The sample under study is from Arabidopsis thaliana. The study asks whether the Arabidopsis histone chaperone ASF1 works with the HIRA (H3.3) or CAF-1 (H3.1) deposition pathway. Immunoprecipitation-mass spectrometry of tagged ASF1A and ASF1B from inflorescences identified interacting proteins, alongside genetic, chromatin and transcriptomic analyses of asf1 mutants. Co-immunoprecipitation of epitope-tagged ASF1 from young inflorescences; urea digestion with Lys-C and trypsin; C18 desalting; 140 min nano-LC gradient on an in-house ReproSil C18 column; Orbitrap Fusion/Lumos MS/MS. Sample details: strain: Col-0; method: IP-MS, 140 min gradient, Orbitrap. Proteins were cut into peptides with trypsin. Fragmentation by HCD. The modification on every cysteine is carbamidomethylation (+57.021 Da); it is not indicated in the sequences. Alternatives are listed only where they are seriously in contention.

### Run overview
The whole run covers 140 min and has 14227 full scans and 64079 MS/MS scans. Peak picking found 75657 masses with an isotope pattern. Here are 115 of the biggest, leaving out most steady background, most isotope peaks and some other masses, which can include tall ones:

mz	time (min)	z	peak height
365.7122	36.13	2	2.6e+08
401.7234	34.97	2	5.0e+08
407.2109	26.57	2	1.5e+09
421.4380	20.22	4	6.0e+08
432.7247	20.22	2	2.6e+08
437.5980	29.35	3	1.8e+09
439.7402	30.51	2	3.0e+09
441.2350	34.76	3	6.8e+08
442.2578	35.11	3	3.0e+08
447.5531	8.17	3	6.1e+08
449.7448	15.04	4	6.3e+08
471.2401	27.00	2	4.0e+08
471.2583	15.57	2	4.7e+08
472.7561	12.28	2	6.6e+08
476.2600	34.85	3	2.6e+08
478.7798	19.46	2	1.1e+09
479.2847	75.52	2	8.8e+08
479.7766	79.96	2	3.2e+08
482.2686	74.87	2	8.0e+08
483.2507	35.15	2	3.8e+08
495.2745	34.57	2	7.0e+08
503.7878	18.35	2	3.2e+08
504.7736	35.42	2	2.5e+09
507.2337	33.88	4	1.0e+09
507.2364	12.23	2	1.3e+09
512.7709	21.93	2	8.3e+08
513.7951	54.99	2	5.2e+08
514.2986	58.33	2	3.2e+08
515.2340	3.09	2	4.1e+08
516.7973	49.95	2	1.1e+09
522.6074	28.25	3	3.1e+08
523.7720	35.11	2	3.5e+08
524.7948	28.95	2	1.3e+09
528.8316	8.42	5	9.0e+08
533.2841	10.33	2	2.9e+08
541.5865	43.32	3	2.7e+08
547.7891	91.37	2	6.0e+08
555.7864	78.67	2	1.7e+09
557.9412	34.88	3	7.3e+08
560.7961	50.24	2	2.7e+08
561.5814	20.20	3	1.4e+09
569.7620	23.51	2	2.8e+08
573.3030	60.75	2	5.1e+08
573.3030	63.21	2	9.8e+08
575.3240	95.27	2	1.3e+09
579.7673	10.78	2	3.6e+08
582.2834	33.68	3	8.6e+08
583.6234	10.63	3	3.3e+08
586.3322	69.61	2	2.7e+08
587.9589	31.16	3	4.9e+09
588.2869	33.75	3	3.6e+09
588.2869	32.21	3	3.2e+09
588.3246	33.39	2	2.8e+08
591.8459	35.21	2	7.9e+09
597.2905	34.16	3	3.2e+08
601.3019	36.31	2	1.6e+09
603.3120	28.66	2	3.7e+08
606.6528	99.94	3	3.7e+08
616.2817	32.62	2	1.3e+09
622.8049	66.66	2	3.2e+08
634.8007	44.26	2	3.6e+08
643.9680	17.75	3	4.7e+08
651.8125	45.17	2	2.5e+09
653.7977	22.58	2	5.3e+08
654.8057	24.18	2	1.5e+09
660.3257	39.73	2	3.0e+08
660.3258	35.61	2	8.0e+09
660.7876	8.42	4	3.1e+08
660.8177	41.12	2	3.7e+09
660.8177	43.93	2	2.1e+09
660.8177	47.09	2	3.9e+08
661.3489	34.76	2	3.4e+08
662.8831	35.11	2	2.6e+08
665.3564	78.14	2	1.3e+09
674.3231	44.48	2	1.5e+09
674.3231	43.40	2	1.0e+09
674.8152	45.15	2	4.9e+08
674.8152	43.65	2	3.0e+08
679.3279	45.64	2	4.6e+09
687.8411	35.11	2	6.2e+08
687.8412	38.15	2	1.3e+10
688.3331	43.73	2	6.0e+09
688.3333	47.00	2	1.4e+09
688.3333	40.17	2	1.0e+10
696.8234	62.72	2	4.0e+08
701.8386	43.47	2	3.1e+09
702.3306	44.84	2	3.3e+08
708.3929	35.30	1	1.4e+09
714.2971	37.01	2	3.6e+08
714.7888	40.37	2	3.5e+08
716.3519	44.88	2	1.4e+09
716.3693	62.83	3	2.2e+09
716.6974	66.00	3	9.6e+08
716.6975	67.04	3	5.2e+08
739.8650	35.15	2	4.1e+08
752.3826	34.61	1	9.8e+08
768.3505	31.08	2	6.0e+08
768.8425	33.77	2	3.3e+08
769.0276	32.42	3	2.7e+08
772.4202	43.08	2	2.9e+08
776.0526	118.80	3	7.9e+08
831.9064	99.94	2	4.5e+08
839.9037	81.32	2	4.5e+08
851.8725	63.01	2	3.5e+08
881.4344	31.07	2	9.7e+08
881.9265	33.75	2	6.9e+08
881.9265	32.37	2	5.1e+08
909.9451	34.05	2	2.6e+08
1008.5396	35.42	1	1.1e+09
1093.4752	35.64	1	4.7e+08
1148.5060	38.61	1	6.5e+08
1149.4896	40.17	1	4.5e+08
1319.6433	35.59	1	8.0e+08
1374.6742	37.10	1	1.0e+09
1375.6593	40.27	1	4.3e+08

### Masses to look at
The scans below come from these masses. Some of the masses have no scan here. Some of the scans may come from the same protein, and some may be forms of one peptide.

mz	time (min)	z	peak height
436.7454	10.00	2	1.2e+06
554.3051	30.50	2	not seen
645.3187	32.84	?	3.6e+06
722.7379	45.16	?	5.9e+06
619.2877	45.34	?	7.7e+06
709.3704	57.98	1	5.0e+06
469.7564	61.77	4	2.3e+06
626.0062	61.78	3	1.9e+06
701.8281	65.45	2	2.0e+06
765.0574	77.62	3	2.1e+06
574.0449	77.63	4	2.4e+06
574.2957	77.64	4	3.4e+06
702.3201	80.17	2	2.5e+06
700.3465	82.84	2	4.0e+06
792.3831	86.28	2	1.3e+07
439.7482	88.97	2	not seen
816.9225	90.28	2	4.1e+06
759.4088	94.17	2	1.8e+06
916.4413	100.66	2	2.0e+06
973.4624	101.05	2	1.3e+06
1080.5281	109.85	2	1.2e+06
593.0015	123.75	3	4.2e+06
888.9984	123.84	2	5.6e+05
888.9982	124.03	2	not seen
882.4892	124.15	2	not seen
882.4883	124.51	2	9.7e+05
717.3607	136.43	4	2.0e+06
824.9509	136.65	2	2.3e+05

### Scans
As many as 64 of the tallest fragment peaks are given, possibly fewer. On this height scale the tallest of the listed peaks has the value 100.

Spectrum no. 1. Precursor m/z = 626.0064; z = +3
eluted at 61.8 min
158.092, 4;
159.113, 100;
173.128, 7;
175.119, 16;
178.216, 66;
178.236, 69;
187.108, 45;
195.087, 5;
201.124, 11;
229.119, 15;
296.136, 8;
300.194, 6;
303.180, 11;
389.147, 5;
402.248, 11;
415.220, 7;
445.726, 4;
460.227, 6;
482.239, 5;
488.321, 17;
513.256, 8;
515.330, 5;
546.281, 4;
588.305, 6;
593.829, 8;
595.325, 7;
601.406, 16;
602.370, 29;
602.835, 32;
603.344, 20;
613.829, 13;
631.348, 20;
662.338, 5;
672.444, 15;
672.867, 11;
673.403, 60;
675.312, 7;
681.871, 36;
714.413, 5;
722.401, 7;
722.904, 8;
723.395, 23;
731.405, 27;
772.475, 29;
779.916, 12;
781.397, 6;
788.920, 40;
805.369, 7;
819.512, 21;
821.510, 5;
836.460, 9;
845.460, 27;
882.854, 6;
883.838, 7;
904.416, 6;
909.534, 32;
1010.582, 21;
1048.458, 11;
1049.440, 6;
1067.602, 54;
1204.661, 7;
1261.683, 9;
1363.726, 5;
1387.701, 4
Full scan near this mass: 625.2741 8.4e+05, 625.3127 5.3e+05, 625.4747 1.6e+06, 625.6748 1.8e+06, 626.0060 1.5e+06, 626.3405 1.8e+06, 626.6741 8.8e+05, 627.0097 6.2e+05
Candidate: SVIDVTGHGTHVASIVAGR
Posterior probability: 0.99
Fragment assignments: 158.09 [y1-NH3], 159.11 [a2], 173.13 [internal-VT-CO], 175.12 [y1], 187.11 [b2], 195.09 [internal-GH], 201.12 [internal-VT], 229.12 [internal-ID], 296.14 [internal-TGH], 300.19 [b3], 303.18 [y3], 402.25 [y4], 415.22 [b4], 515.33 [y5], 593.83 [y12-H2O^2], 602.37 [y6], 602.84 [y12^2], 631.35 [y13^2], 672.87 [y14-H2O^2], 673.40 [y7], 681.87 [y14^2], 722.40 [y15-H2O^2], 722.90 [y15-H2O^2 isotope], 731.41 [y15^2], 772.48 [y8], 779.92 [y16-H2O^2], 788.92 [y16^2], 836.46 [y17-H2O^2], 845.46 [y17^2], 909.53 [y9], 1010.58 [y10], 1067.60 [y11], 1204.66 [y12], 1261.68 [y13]

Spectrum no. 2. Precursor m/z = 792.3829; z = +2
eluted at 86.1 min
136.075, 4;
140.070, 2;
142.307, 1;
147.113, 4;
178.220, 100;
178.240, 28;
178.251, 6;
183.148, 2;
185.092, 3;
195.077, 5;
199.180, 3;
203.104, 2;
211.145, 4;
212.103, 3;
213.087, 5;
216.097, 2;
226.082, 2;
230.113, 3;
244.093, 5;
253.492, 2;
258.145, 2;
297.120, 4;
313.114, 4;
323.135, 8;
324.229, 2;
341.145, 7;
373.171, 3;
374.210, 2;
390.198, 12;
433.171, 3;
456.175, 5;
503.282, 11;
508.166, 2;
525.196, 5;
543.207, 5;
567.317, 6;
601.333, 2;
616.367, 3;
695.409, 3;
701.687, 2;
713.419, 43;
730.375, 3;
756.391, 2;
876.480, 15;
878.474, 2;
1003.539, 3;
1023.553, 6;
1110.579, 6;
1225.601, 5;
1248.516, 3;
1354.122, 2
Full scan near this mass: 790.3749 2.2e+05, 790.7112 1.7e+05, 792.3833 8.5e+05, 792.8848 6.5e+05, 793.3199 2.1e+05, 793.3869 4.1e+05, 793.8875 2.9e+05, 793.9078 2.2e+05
Candidate: ETQDSFYPLLNEK
Posterior probability: 0.99
Fragment assignments: 136.08 [imm Y], 147.11 [y1], 203.10 [a2], 213.09 [b2-H2O], 258.15 [y2-H2O], 324.23 [internal-PLL], 341.15 [b3-H2O], 373.17 [y3-NH3], 374.21 [internal-YPL], 390.20 [y3], 456.18 [b4-H2O], 503.28 [y4], 543.21 [b5-H2O], 567.32 [internal-PLLNE], 616.37 [y5], 695.41 [y6-H2O], 713.42 [y6], 876.48 [y7], 1023.55 [y8], 1110.58 [y9], 1225.60 [y10]

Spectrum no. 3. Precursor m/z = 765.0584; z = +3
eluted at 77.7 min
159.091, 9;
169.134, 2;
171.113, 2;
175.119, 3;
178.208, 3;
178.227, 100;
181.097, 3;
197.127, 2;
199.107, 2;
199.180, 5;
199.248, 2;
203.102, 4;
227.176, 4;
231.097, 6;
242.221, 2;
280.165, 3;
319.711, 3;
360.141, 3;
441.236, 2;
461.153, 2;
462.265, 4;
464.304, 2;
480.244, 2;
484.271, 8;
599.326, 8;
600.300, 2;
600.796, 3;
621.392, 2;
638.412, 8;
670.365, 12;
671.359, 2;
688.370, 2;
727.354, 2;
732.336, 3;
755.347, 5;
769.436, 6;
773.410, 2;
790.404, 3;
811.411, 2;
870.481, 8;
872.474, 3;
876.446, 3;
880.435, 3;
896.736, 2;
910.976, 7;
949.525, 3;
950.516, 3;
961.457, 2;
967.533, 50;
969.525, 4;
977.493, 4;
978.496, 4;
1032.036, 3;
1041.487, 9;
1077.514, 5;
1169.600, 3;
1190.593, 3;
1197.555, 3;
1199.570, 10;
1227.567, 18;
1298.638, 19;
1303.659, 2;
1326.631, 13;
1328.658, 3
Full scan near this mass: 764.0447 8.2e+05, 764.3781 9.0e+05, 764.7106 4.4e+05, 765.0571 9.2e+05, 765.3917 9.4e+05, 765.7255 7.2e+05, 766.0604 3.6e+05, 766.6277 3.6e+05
Candidate: TEEIPREEGWVPTVAHLSSR
Posterior probability: 0.99
Fragment assignments: 159.09 [imm W], 169.13 [internal-VP-CO], 171.11 [internal-VA], 175.12 [y1], 181.10 [internal-PT-H2O], 197.13 [internal-VP], 199.11 [internal-PT], 203.10 [a2], 231.10 [b2], 360.14 [b3], 462.27 [y4], 484.27 [y9^2], 599.33 [y5], 670.37 [y6], 755.35 [internal-PREEGW], 769.44 [y7], 870.48 [y8], 910.98 [y16^2], 949.53 [y9-H2O], 950.52 [y9-NH3], 967.53 [y9], 1032.04 [y18^2], 1041.49 [b9], 1199.57 [a10], 1227.57 [b10], 1298.64 [a11], 1326.63 [b11]

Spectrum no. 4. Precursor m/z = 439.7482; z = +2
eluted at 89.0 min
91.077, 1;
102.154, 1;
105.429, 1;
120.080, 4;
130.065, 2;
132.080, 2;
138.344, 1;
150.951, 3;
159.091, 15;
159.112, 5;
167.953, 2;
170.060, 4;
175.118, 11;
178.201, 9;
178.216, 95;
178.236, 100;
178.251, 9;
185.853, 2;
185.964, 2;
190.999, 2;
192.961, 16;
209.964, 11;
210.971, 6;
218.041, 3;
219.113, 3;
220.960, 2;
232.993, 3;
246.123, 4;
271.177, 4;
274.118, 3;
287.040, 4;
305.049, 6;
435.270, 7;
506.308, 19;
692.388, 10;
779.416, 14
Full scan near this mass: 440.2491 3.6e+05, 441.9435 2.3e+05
Candidate: VSWAFLR
Posterior probability: 0.99
Fragment assignments: 120.08 [imm F], 159.09 [imm W], 159.11 [a2], 175.12 [y1], 271.18 [y2-NH3], 435.27 [y3], 506.31 [y4], 692.39 [y5], 779.42 [y6]

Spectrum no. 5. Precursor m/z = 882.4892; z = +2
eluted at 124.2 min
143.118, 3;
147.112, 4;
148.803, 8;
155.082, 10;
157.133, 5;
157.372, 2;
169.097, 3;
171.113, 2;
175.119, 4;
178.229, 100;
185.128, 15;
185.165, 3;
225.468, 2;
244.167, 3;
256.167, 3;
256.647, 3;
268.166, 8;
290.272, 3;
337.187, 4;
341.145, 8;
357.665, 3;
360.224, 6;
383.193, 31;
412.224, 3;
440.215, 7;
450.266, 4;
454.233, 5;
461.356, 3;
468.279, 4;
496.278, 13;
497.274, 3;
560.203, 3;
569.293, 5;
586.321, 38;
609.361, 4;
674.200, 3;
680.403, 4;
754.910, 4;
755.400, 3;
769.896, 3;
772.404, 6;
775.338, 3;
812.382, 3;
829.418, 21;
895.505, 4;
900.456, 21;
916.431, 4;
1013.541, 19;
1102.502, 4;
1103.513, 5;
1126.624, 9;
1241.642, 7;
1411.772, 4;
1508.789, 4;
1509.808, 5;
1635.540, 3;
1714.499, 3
Candidate: IAAPGLDIIAGWPENVK
Posterior probability: 0.99
Fragment assignments: 147.11 [y1], 157.13 [a2], 185.13 [b2], 256.17 [b3], 268.17 [internal-PGL], 341.15 [internal-PEN], 360.22 [y3], 383.19 [internal-PGLD], 440.22 [internal-PENV], 496.28 [internal-PGLDI], 569.29 [y5-NH3], 586.32 [y5], 609.36 [internal-PGLDII], 754.91 [y14^2], 772.40 [y6], 812.38 [y7-NH3], 829.42 [y7], 900.46 [y8], 1013.54 [y9], 1126.62 [y10], 1241.64 [y11], 1411.77 [y13], 1508.79 [y14]

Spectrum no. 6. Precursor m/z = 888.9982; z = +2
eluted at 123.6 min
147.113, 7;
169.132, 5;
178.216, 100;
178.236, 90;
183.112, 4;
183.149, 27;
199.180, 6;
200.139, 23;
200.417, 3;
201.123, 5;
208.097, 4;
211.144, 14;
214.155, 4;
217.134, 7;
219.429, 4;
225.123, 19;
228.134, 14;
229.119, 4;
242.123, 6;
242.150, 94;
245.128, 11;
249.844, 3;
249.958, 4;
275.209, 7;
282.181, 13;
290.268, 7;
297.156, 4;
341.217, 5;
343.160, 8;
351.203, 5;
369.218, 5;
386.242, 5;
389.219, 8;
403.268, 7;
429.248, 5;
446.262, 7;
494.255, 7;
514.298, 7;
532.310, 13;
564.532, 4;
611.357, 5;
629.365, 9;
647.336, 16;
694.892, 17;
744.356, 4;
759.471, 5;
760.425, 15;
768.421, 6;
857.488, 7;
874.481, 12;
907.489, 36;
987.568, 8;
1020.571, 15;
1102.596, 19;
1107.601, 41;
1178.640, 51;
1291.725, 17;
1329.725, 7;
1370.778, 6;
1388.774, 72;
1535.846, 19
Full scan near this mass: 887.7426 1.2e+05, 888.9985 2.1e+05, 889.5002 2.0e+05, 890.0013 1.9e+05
Candidate: LQFPIASIFLDEQKK
Posterior probability: 0.99
Fragment assignments: 147.11 [y1], 183.11 [internal-SI-H2O], 183.15 [internal-PI-CO], 201.12 [internal-SI], 211.14 [internal-PI], 214.16 [a2], 217.13 [internal-FP-CO], 225.12 [b2-NH3], 229.12 [internal-LD], 242.15 [b2], 245.13 [internal-FP], 275.21 [y2], 282.18 [internal-PIA], 386.24 [y3-NH3], 389.22 [b3], 403.27 [y3], 429.25 [internal-FPIA], 514.30 [y4-H2O], 532.31 [y4], 629.37 [internal-PIASIF], 647.34 [y5], 694.89 [y12^2], 760.43 [y6], 768.42 [y13^2], 907.49 [y7], 1020.57 [y8], 1107.60 [y9], 1178.64 [y10], 1291.73 [y11], 1370.78 [y12-H2O], 1388.77 [y12], 1535.85 [y13]

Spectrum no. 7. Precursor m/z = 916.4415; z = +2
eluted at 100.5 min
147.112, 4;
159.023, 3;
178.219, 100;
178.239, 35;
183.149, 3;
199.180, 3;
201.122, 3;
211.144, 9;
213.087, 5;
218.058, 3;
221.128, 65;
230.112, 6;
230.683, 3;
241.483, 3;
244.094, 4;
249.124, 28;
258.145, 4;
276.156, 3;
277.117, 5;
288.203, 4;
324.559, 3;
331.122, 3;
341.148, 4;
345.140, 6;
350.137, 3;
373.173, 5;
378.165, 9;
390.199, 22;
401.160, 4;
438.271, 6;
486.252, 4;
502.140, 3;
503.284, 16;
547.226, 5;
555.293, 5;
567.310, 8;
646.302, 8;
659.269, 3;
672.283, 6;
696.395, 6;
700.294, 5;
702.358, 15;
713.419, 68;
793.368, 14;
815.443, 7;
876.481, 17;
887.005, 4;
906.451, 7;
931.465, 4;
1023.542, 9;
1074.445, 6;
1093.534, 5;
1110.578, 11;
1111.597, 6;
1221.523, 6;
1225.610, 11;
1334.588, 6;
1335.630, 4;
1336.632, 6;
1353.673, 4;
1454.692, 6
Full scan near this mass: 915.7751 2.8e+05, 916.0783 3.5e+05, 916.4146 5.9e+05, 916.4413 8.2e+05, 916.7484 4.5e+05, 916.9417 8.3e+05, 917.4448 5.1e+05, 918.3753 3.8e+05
Relative to scan 2, the neutral mass is about 248.12 Da heavier. The peaks in common include scan 2's y1, y3, y4, y6, y7, y8, y9 and y10.
Candidate: TFETQDSFYPLLNEK
Posterior probability: 0.99
Fragment assignments: 147.11 [y1], 183.15 [internal-PL-CO], 211.14 [internal-PL], 221.13 [a2], 230.11 [internal-TQ], 244.09 [internal-QD], 249.12 [b2], 258.15 [y2-H2O], 276.16 [y2], 277.12 [internal-FE], 345.14 [internal-TQD], 350.14 [internal-DSF], 373.17 [y3-NH3], 378.17 [b3], 390.20 [y3], 438.27 [internal-PLLN], 486.25 [y4-NH3], 503.28 [y4], 567.31 [internal-PLLNE], 696.40 [y6-NH3], 713.42 [y6], 876.48 [y7], 1023.54 [y8], 1110.58 [y9], 1225.61 [y10], 1336.63 [y11-NH3], 1353.67 [y11], 1454.69 [y12]

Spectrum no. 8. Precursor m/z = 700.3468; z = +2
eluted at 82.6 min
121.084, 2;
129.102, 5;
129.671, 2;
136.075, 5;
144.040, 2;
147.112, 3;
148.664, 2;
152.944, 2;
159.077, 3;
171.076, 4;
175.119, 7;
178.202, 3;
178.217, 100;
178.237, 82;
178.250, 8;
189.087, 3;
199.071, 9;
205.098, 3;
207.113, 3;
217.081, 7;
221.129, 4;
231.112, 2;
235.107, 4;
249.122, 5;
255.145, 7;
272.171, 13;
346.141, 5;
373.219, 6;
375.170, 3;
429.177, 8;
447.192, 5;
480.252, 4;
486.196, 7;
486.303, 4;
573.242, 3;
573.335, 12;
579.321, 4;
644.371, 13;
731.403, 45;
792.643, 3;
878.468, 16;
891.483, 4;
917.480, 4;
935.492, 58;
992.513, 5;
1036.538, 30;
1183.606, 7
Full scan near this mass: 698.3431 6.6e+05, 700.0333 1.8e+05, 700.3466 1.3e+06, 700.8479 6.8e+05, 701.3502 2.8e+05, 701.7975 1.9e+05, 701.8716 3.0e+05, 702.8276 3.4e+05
Candidate: ESFTGFSASLTPR
Posterior probability: 0.99
Fragment assignments: 159.08 [internal-TG], 175.12 [y1], 189.09 [a2], 199.07 [b2-H2O], 205.10 [internal-GF], 207.11 [internal-SF-CO], 217.08 [b2], 221.13 [internal-FT-CO], 231.11 [internal-FT-H2O], 235.11 [internal-SF], 249.12 [internal-FT], 255.15 [y2-NH3], 272.17 [y2], 346.14 [b3-H2O], 373.22 [y3], 447.19 [b4-H2O], 486.30 [y4], 573.34 [y5], 644.37 [y6], 731.40 [y7], 878.47 [y8], 917.48 [y9-H2O], 935.49 [y9], 1036.54 [y10], 1183.61 [y11]

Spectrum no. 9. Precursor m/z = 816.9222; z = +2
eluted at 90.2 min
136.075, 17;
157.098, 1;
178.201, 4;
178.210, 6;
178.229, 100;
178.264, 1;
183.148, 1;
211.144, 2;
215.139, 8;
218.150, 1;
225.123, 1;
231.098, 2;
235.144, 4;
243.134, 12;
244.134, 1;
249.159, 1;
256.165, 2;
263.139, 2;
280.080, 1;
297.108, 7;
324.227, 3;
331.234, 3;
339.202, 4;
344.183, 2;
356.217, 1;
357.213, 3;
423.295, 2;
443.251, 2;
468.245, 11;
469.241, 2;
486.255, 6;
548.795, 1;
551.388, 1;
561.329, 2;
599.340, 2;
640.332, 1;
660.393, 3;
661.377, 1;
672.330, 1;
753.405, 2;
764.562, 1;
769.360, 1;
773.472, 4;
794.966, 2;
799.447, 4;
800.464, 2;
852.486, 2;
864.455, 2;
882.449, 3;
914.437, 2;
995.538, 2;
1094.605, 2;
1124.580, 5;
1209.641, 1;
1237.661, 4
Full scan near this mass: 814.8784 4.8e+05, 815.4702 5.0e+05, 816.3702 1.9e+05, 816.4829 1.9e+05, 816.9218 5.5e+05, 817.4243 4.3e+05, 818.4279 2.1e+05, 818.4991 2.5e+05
Candidate: LELEGEDKPIIVYD
Posterior probability: 0.80
Fragment assignments: 136.08 [imm Y], 215.14 [a2], 225.12 [b2-H2O], 243.13 [b2], 297.11 [y2], 324.23 [internal-PII], 356.22 [b3], 423.30 [internal-PIIV], 914.44 [b8], 1124.58 [b10], 1237.66 [b11]

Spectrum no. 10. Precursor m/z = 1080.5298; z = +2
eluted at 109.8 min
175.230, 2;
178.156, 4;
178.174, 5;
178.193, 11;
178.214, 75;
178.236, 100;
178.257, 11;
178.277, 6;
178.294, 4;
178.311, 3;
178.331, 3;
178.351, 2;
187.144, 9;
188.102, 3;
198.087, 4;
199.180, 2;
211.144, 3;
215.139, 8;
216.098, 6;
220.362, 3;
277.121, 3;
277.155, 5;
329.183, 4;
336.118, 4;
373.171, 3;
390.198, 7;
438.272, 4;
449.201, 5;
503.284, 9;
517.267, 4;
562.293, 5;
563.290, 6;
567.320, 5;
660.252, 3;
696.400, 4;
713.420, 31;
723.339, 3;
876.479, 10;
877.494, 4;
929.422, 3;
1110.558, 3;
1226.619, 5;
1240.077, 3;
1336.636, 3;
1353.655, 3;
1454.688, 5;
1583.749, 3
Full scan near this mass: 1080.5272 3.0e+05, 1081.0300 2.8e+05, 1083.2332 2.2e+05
Relative to scan 7, the neutral mass is about 328.18 Da heavier. The peaks in common include scan 7's y3, y4, y6, y7 and y11.
Candidate: TINTFETQDSFYPLLNEK
Posterior probability: 0.99
Fragment assignments: 187.14 [a2], 215.14 [b2], 329.18 [b3], 373.17 [y3-NH3], 390.20 [y3], 438.27 [internal-PLLN], 503.28 [y4], 696.40 [y6-NH3], 713.42 [y6], 876.48 [y7], 1336.64 [y11-NH3], 1353.66 [y11], 1583.75 [y13]

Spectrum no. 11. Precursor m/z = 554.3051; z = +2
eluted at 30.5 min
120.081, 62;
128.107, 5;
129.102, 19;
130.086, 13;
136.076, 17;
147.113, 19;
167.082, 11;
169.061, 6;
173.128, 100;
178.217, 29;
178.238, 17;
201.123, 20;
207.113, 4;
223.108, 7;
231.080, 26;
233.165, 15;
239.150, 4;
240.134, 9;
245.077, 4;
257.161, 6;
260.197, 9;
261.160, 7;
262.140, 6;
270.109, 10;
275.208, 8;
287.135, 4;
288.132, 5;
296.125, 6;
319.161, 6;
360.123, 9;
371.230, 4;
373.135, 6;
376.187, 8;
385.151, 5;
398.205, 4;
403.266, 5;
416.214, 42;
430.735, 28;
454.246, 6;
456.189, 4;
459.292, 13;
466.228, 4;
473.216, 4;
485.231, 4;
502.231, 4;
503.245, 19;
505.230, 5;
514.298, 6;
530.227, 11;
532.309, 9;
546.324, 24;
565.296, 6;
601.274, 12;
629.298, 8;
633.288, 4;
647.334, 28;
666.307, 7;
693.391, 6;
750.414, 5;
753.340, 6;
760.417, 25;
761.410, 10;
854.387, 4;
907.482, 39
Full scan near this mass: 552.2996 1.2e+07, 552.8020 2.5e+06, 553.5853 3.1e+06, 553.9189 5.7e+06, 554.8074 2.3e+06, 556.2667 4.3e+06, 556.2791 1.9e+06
Compared with scan 6, this peptide measures about 669.39 Da lighter. The peaks in common include that scan's y1, y2, y3, y4, y5, y6 and y7.
Candidate: SIFLDEQKK
Posterior probability: 0.99
Fragment assignments: 120.08 [imm F], 129.10 [y1-H2O], 130.09 [y1-NH3], 147.11 [y1], 173.13 [a2], 201.12 [b2], 233.17 [internal-IF-CO], 245.08 [internal-DE], 257.16 [internal-QK], 261.16 [internal-IF], 275.21 [y2], 373.14 [internal-DEQ], 376.19 [internal-FLD], 403.27 [y3], 454.25 [y7^2], 505.23 [internal-FLDE], 514.30 [y4-H2O], 532.31 [y4], 647.33 [y5], 760.42 [y6], 907.48 [y7]

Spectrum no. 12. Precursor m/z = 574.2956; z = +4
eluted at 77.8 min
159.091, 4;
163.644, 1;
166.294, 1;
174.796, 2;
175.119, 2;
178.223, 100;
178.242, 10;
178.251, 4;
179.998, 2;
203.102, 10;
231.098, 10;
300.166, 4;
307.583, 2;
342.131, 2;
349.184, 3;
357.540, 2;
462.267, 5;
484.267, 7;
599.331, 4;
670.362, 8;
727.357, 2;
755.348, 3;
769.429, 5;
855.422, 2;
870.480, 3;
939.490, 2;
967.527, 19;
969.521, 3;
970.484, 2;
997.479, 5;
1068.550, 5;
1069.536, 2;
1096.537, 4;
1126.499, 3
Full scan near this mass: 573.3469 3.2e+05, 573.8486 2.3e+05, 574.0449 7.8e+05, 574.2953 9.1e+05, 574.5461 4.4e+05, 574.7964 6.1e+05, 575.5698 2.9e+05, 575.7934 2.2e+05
Candidate: TEEIPREEGWVPTVAHLSSR isolated at M+1
Posterior probability: 0.99
Fragment assignments: 159.09 [imm W], 175.12 [y1], 203.10 [a2], 231.10 [b2], 300.17 [y5^2], 342.13 [b3-H2O], 349.18 [y3], 462.27 [y4], 484.27 [y9^2], 599.33 [y5], 670.36 [y6], 755.35 [internal-PREEGW], 769.43 [y7], 855.42 [b7], 870.48 [y8], 967.53 [y9]

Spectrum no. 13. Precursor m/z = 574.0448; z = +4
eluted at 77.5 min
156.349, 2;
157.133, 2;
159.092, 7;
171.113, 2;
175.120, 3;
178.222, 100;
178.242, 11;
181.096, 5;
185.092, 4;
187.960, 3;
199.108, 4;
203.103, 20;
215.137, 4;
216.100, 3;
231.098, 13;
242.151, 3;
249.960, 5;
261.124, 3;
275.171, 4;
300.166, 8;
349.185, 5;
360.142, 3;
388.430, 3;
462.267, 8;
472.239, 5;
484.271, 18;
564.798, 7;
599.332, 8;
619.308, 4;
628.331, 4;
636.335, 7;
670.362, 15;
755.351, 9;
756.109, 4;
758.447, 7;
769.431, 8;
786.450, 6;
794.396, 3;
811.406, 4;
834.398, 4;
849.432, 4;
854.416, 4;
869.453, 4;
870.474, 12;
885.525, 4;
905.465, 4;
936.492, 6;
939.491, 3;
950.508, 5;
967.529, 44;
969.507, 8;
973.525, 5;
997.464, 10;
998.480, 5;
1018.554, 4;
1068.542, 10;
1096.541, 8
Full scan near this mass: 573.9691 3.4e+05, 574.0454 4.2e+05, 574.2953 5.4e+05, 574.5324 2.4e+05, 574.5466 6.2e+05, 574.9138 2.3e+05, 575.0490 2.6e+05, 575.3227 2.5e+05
Same neutral mass as scan 3, in a different charge state and at about the same time. Recurring here: scan 3's y1, y4, y5, y6, y7, y8, y9 and y9^2.
Candidate: TEEIPREEGWVPTVAHLSSR
Posterior probability: 0.99
Fragment assignments: 159.09 [imm W], 175.12 [y1], 203.10 [a2], 231.10 [b2], 300.17 [y5^2], 349.19 [y3], 360.14 [b3], 462.27 [y4], 484.27 [y9^2], 599.33 [y5], 670.36 [y6], 755.35 [internal-PREEGW], 769.43 [y7], 870.47 [y8], 950.51 [y9-NH3], 967.53 [y9], 1096.54 [y19^2]

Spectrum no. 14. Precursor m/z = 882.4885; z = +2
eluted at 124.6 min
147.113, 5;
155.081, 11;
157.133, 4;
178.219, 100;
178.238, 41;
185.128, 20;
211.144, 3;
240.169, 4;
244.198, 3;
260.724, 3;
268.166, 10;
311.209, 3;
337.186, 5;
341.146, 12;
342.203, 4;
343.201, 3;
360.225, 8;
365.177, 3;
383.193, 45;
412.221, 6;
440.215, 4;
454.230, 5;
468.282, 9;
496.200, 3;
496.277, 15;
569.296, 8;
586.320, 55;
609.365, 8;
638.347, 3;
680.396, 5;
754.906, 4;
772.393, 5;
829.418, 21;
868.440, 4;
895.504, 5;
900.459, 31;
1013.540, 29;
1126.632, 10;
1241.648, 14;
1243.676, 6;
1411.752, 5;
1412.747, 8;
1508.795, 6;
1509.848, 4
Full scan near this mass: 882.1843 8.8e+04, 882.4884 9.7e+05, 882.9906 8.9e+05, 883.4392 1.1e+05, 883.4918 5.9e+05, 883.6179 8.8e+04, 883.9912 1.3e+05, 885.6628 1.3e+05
Same precursor as scan 5 and at about the same time. Recurring here: that scan's y7, y8, y9, y10, y11, y13, y14 and y14^2.
Candidate: IAAPGLDIIAGWPENVK
Posterior probability: 0.99
Fragment assignments: 147.11 [y1], 155.08 [internal-PG], 157.13 [a2], 185.13 [b2], 268.17 [internal-PGL], 341.15 [internal-PEN], 342.20 [internal-LDI], 343.20 [y3-NH3], 360.23 [y3], 383.19 [internal-PGLD], 440.22 [internal-PENV], 496.28 [internal-PGLDI], 569.30 [y5-NH3], 586.32 [y5], 638.35 [b7], 754.91 [y14^2], 772.39 [y6], 829.42 [y7], 900.46 [y8], 1013.54 [y9], 1126.63 [y10], 1241.65 [y11], 1411.75 [y13], 1412.75 [y13 isotope], 1508.80 [y14]

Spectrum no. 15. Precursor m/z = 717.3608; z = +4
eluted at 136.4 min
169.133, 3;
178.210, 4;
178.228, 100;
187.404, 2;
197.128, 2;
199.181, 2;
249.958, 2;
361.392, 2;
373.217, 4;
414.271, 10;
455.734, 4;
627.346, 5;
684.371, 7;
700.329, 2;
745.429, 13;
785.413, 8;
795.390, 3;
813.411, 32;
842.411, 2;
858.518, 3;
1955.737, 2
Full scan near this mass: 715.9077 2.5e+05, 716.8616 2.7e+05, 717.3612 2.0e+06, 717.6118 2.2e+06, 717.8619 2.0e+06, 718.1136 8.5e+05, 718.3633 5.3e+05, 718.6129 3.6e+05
Candidate: unidentified

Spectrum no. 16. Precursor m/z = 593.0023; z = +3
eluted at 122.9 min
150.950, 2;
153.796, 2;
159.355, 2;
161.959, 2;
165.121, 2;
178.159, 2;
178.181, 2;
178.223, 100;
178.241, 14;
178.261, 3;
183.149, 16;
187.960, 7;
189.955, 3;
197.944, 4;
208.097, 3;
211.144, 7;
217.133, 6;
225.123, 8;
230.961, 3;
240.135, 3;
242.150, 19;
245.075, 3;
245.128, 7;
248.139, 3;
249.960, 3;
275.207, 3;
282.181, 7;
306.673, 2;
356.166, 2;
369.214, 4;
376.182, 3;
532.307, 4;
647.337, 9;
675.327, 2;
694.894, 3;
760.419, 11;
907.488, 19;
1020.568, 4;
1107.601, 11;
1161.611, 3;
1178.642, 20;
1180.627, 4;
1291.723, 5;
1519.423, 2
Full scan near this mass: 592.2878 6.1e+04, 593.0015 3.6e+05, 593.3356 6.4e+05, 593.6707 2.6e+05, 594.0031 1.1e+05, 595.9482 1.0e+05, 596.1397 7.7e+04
Same neutral mass as scan 6, in a different charge state. Shared peaks include scan 6's y5, y6, y7, y8, y9, y10, y11 and y12^2.
Candidate: LQFPIASIFLDEQKK
Posterior probability: 0.99
Fragment assignments: 225.12 [b2-NH3], 242.15 [b2], 275.21 [y2], 282.18 [internal-PIA], 369.21 [internal-PIAS], 532.31 [y4], 647.34 [y5], 694.89 [y12^2], 760.42 [y6], 907.49 [y7], 1020.57 [y8], 1107.60 [y9], 1161.61 [y10-NH3], 1178.64 [y10], 1291.72 [y11]

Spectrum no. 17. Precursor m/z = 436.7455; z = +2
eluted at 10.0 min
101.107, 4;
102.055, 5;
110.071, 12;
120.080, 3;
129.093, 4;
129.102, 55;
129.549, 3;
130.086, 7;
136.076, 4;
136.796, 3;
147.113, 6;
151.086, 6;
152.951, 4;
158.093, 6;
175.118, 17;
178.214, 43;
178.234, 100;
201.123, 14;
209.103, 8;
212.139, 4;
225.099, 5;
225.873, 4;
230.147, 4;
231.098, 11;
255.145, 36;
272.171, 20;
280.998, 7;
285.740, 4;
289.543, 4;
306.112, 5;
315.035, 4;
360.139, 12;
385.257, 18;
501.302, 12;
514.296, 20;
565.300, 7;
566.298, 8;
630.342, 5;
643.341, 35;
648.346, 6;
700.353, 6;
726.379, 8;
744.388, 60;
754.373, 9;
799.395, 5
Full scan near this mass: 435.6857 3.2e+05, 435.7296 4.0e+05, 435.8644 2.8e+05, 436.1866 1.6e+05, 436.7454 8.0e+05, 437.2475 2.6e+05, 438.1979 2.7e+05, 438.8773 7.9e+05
Candidate: KTEEIPR
Posterior probability: 0.99
Fragment assignments: 101.11 [a1], 102.06 [imm E], 158.09 [y1-NH3], 175.12 [y1], 212.14 [b2-H2O], 230.15 [b2], 255.15 [y2-NH3], 272.17 [y2], 360.14 [internal-TEE], 385.26 [y3], 514.30 [y4], 643.34 [y5], 726.38 [y6-H2O], 744.39 [y6]

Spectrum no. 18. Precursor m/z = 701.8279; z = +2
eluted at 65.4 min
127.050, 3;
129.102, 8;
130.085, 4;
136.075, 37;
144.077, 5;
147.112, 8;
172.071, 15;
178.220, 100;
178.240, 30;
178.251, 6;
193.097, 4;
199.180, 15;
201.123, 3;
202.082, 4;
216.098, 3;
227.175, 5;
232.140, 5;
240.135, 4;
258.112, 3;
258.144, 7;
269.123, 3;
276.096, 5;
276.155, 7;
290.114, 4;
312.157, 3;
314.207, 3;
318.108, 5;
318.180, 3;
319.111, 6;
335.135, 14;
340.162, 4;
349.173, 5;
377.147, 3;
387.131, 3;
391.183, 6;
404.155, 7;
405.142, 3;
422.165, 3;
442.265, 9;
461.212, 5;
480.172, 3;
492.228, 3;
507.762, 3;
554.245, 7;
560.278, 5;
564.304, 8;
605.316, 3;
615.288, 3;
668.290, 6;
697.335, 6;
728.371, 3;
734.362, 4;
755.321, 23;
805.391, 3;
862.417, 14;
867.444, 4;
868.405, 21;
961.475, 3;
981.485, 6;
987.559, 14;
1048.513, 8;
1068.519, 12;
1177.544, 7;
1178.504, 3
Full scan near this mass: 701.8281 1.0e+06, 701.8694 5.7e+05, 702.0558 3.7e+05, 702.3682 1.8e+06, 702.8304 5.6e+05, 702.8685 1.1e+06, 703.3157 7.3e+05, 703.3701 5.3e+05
Candidate: NGYSILSNYDEK
Posterior probability: 0.99
Fragment assignments: 129.10 [y1-H2O], 130.09 [y1-NH3], 136.08 [imm Y], 144.08 [a2], 147.11 [y1], 172.07 [b2], 258.14 [y2-H2O], 276.16 [y2], 314.21 [internal-SIL], 318.11 [b3-NH3], 335.14 [b3], 391.18 [y3], 404.16 [b4-H2O], 405.14 [b4-NH3], 422.17 [b4], 480.17 [internal-SNYD], 554.25 [y4], 668.29 [y5], 755.32 [y6], 868.41 [y7], 981.49 [y8], 1068.52 [y9]
Another precursor seems to contribute: ILESVGAEIDETK (2+, m/z 702.37): 227.18 [b2], 492.23 [y4], 605.32 [y5], 805.39 [y7], 862.42 [y8], 1048.51 [y10]

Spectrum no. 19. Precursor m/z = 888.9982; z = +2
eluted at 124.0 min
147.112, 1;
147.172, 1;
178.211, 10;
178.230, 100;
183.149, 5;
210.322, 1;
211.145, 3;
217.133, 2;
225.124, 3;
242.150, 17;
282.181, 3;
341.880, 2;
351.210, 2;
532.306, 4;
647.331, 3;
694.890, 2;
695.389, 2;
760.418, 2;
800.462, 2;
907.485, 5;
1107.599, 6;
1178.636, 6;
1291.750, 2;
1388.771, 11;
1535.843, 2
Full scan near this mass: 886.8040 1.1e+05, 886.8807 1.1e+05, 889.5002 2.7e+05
The same precursor as scan 6 and at about the same time. The peaks in common include that scan's y5, y6, y7, y9, y10, y12, y12^2 and y13.
Candidate: LQFPIASIFLDEQKK
Posterior probability: 0.99
Fragment assignments: 147.11 [y1], 225.12 [b2-NH3], 242.15 [b2], 282.18 [internal-PIA], 532.31 [y4], 647.33 [y5], 694.89 [y12^2], 695.39 [y12^2 isotope], 760.42 [y6], 907.49 [y7], 1107.60 [y9], 1178.64 [y10], 1388.77 [y12], 1535.84 [y13]

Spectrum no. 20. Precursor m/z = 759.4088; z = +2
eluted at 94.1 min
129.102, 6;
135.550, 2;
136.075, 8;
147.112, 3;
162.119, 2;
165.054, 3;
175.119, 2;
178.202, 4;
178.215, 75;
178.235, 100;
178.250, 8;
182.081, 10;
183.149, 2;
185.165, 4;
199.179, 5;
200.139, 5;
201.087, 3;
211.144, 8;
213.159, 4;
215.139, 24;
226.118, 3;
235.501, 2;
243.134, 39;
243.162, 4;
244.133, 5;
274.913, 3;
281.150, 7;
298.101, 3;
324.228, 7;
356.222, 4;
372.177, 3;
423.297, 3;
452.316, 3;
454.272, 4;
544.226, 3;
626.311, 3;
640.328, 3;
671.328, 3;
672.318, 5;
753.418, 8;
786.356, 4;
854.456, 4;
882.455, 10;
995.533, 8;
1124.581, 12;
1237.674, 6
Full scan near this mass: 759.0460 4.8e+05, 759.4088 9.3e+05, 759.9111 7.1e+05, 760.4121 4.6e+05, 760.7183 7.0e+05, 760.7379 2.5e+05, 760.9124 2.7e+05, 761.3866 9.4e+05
Candidate: LELEGEDKPIIVY
Posterior probability: 0.99
Fragment assignments: 136.08 [imm Y], 182.08 [y1], 215.14 [a2], 243.13 [b2], 281.15 [y2], 324.23 [internal-PII], 356.22 [b3], 372.18 [internal-ELE], 423.30 [internal-PIIV], 671.33 [b6], 786.36 [b7], 1124.58 [b10], 1237.67 [b11]

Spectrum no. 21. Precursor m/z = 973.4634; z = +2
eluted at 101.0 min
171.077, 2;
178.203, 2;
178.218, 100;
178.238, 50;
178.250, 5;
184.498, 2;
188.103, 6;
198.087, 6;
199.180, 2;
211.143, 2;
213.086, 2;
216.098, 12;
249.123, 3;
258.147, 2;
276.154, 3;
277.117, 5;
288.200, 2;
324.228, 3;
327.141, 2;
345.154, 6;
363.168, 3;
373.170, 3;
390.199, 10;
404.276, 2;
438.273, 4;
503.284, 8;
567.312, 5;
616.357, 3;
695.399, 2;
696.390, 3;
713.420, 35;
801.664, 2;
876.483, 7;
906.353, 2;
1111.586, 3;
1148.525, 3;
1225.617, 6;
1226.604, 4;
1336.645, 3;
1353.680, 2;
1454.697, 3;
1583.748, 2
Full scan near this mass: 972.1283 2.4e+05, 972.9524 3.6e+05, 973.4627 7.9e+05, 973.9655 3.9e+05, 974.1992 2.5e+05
Against scan 7, the neutral mass is about 114.04 Da heavier. Recurring here: that scan's y2, y3, y4, y6, y7, y10, y11 and y12. Moved by the same mass: scan 7's b2 to 363.17 (b3 here).
Candidate: NTFETQDSFYPLLNEK
Posterior probability: 0.99
Fragment assignments: 188.10 [a2], 198.09 [b2-H2O], 216.10 [b2], 258.15 [y2-H2O], 276.15 [y2], 324.23 [internal-PLL], 345.15 [b3-H2O], 363.17 [b3], 373.17 [y3-NH3], 390.20 [y3], 438.27 [internal-PLLN], 503.28 [y4], 567.31 [internal-PLLNE], 616.36 [y5], 695.40 [y6-H2O], 696.39 [y6-NH3], 713.42 [y6], 876.48 [y7], 906.35 [b8-NH3], 1225.62 [y10], 1336.65 [y11-NH3], 1353.68 [y11], 1454.70 [y12], 1583.75 [y13]

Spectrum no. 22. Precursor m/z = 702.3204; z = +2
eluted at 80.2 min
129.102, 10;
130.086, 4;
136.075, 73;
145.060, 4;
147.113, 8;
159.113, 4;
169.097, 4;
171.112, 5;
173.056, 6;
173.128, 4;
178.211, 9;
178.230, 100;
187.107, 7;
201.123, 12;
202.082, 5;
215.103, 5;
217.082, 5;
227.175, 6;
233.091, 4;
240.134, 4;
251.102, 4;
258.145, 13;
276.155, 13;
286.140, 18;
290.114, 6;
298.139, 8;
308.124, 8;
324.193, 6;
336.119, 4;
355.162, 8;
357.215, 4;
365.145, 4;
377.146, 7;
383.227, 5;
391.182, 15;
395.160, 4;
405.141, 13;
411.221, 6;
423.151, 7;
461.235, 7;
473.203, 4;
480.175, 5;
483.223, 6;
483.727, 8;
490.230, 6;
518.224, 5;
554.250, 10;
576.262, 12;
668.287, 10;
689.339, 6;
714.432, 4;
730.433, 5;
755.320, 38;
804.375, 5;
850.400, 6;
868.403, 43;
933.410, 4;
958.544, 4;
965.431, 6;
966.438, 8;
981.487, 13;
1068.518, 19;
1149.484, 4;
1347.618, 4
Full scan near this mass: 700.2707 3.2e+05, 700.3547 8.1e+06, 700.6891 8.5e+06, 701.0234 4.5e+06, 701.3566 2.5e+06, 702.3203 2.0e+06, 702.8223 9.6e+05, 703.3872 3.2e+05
Against scan 18, the neutral mass is about 0.98 Da heavier. Shared peaks include that scan's y2, y3, y4, y5, y6, y7, y8 and y9. Moved by the same mass: scan 18's b2 to 173.06, b3 to 336.12, b4 to 423.15.
Candidate: N(+0.98)GYSILSNYDEK
Posterior probability: 0.98
Fragment assignments: 129.10 [y1-H2O], 130.09 [y1-NH3], 136.08 [imm Y], 145.06 [a2], 147.11 [y1], 173.06 [b2], 173.13 [internal-SI-CO], 201.12 [internal-SI], 202.08 [internal-SN], 227.18 [internal-IL], 233.09 [internal-YS-H2O], 251.10 [internal-YS], 258.15 [y2-H2O], 276.16 [y2], 308.12 [a3], 336.12 [b3], 365.15 [internal-SNY], 391.18 [y3], 405.14 [b4-H2O], 423.15 [b4], 480.18 [internal-SNYD], 518.22 [b5-H2O], 554.25 [y4], 668.29 [y5], 755.32 [y6], 850.40 [b8], 868.40 [y7], 981.49 [y8], 1068.52 [y9]

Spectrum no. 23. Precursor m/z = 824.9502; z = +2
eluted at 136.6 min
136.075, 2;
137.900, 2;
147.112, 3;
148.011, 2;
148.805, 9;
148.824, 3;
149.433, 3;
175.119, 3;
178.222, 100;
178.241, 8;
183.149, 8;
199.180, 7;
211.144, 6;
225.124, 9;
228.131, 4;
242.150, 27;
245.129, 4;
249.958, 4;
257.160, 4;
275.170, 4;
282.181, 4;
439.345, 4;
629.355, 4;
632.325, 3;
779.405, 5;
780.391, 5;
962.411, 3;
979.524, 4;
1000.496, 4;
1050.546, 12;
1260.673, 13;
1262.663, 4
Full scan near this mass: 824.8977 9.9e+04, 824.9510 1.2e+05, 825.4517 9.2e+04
Compared with scan 6, this peptide measures about 128.10 Da lighter. The peaks in common include scan 6's b2 and y1. Shifted by that mass: that scan's y3 to 275.17 (y2 here), y6 to 632.33 (y5 here), y7 to 779.41 (y6 here), y9 to 979.52 (y8 here), y10 to 1050.55 (y9 here).
Candidate: LQFPIASIFLDEQK
Posterior probability: 0.99
Fragment assignments: 147.11 [y1], 225.12 [b2-NH3], 242.15 [b2], 257.16 [y2-H2O], 275.17 [y2], 282.18 [internal-PIA], 632.33 [y5], 779.41 [y6], 979.52 [y8], 1050.55 [y9], 1260.67 [y11]

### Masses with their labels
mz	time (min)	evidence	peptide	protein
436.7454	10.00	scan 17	KTEEIPR	SBT4.1
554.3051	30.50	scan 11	SIFLDEQKK	SBT4.1
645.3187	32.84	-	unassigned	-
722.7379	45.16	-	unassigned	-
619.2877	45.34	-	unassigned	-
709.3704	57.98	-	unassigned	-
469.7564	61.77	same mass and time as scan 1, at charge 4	SVIDVTGHGTHVASIVAGR	SBT4.1
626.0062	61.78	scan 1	SVIDVTGHGTHVASIVAGR	SBT4.1
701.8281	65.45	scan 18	NGYSILSNYDEK	SBT4.1
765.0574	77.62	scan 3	TEEIPREEGWVPTVAHLSSR	SBT4.1
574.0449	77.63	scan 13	TEEIPREEGWVPTVAHLSSR	SBT4.1
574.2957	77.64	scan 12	TEEIPREEGWVPTVAHLSSR isolated at M+1	SBT4.1
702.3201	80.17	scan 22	N(+0.98)GYSILSNYDEK	SBT4.1
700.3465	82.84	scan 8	ESFTGFSASLTPR	SBT4.1
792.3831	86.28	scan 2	ETQDSFYPLLNEK	SBT4.1
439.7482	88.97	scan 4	VSWAFLR	SBT4.1
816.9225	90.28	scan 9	LELEGEDKPIIVYD (uncertain)	SBT4.1, if the peptide is right
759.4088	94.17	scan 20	LELEGEDKPIIVY	SBT4.1
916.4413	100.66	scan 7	TFETQDSFYPLLNEK	SBT4.1
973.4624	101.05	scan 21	NTFETQDSFYPLLNEK	SBT4.1
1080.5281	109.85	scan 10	TINTFETQDSFYPLLNEK	SBT4.1
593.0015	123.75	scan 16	LQFPIASIFLDEQKK	SBT4.1
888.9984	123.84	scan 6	LQFPIASIFLDEQKK	SBT4.1
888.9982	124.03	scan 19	LQFPIASIFLDEQKK	SBT4.1
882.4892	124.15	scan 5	IAAPGLDIIAGWPENVK	SBT4.1
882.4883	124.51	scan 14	IAAPGLDIIAGWPENVK	SBT4.1
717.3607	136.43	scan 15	unassigned	-
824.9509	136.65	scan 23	LQFPIASIFLDEQK	SBT4.1

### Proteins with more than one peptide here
- Scans 1, 2, 3, 4, 5, 6, 7, 8, 10, 11, 12, 13, 14, 16, 17, 18, 19, 20, 21, 22 and 23: 15 peptides of Subtilisin-like protease SBT4.1 (SBT4.1, F4IG09). These scans cover residues 71-83, 189-207, 287-293, 341-353, 355-372, 388-399, 442-456, 477-497 and 513-529 of its 775 residues. Scan 9 may belong here too.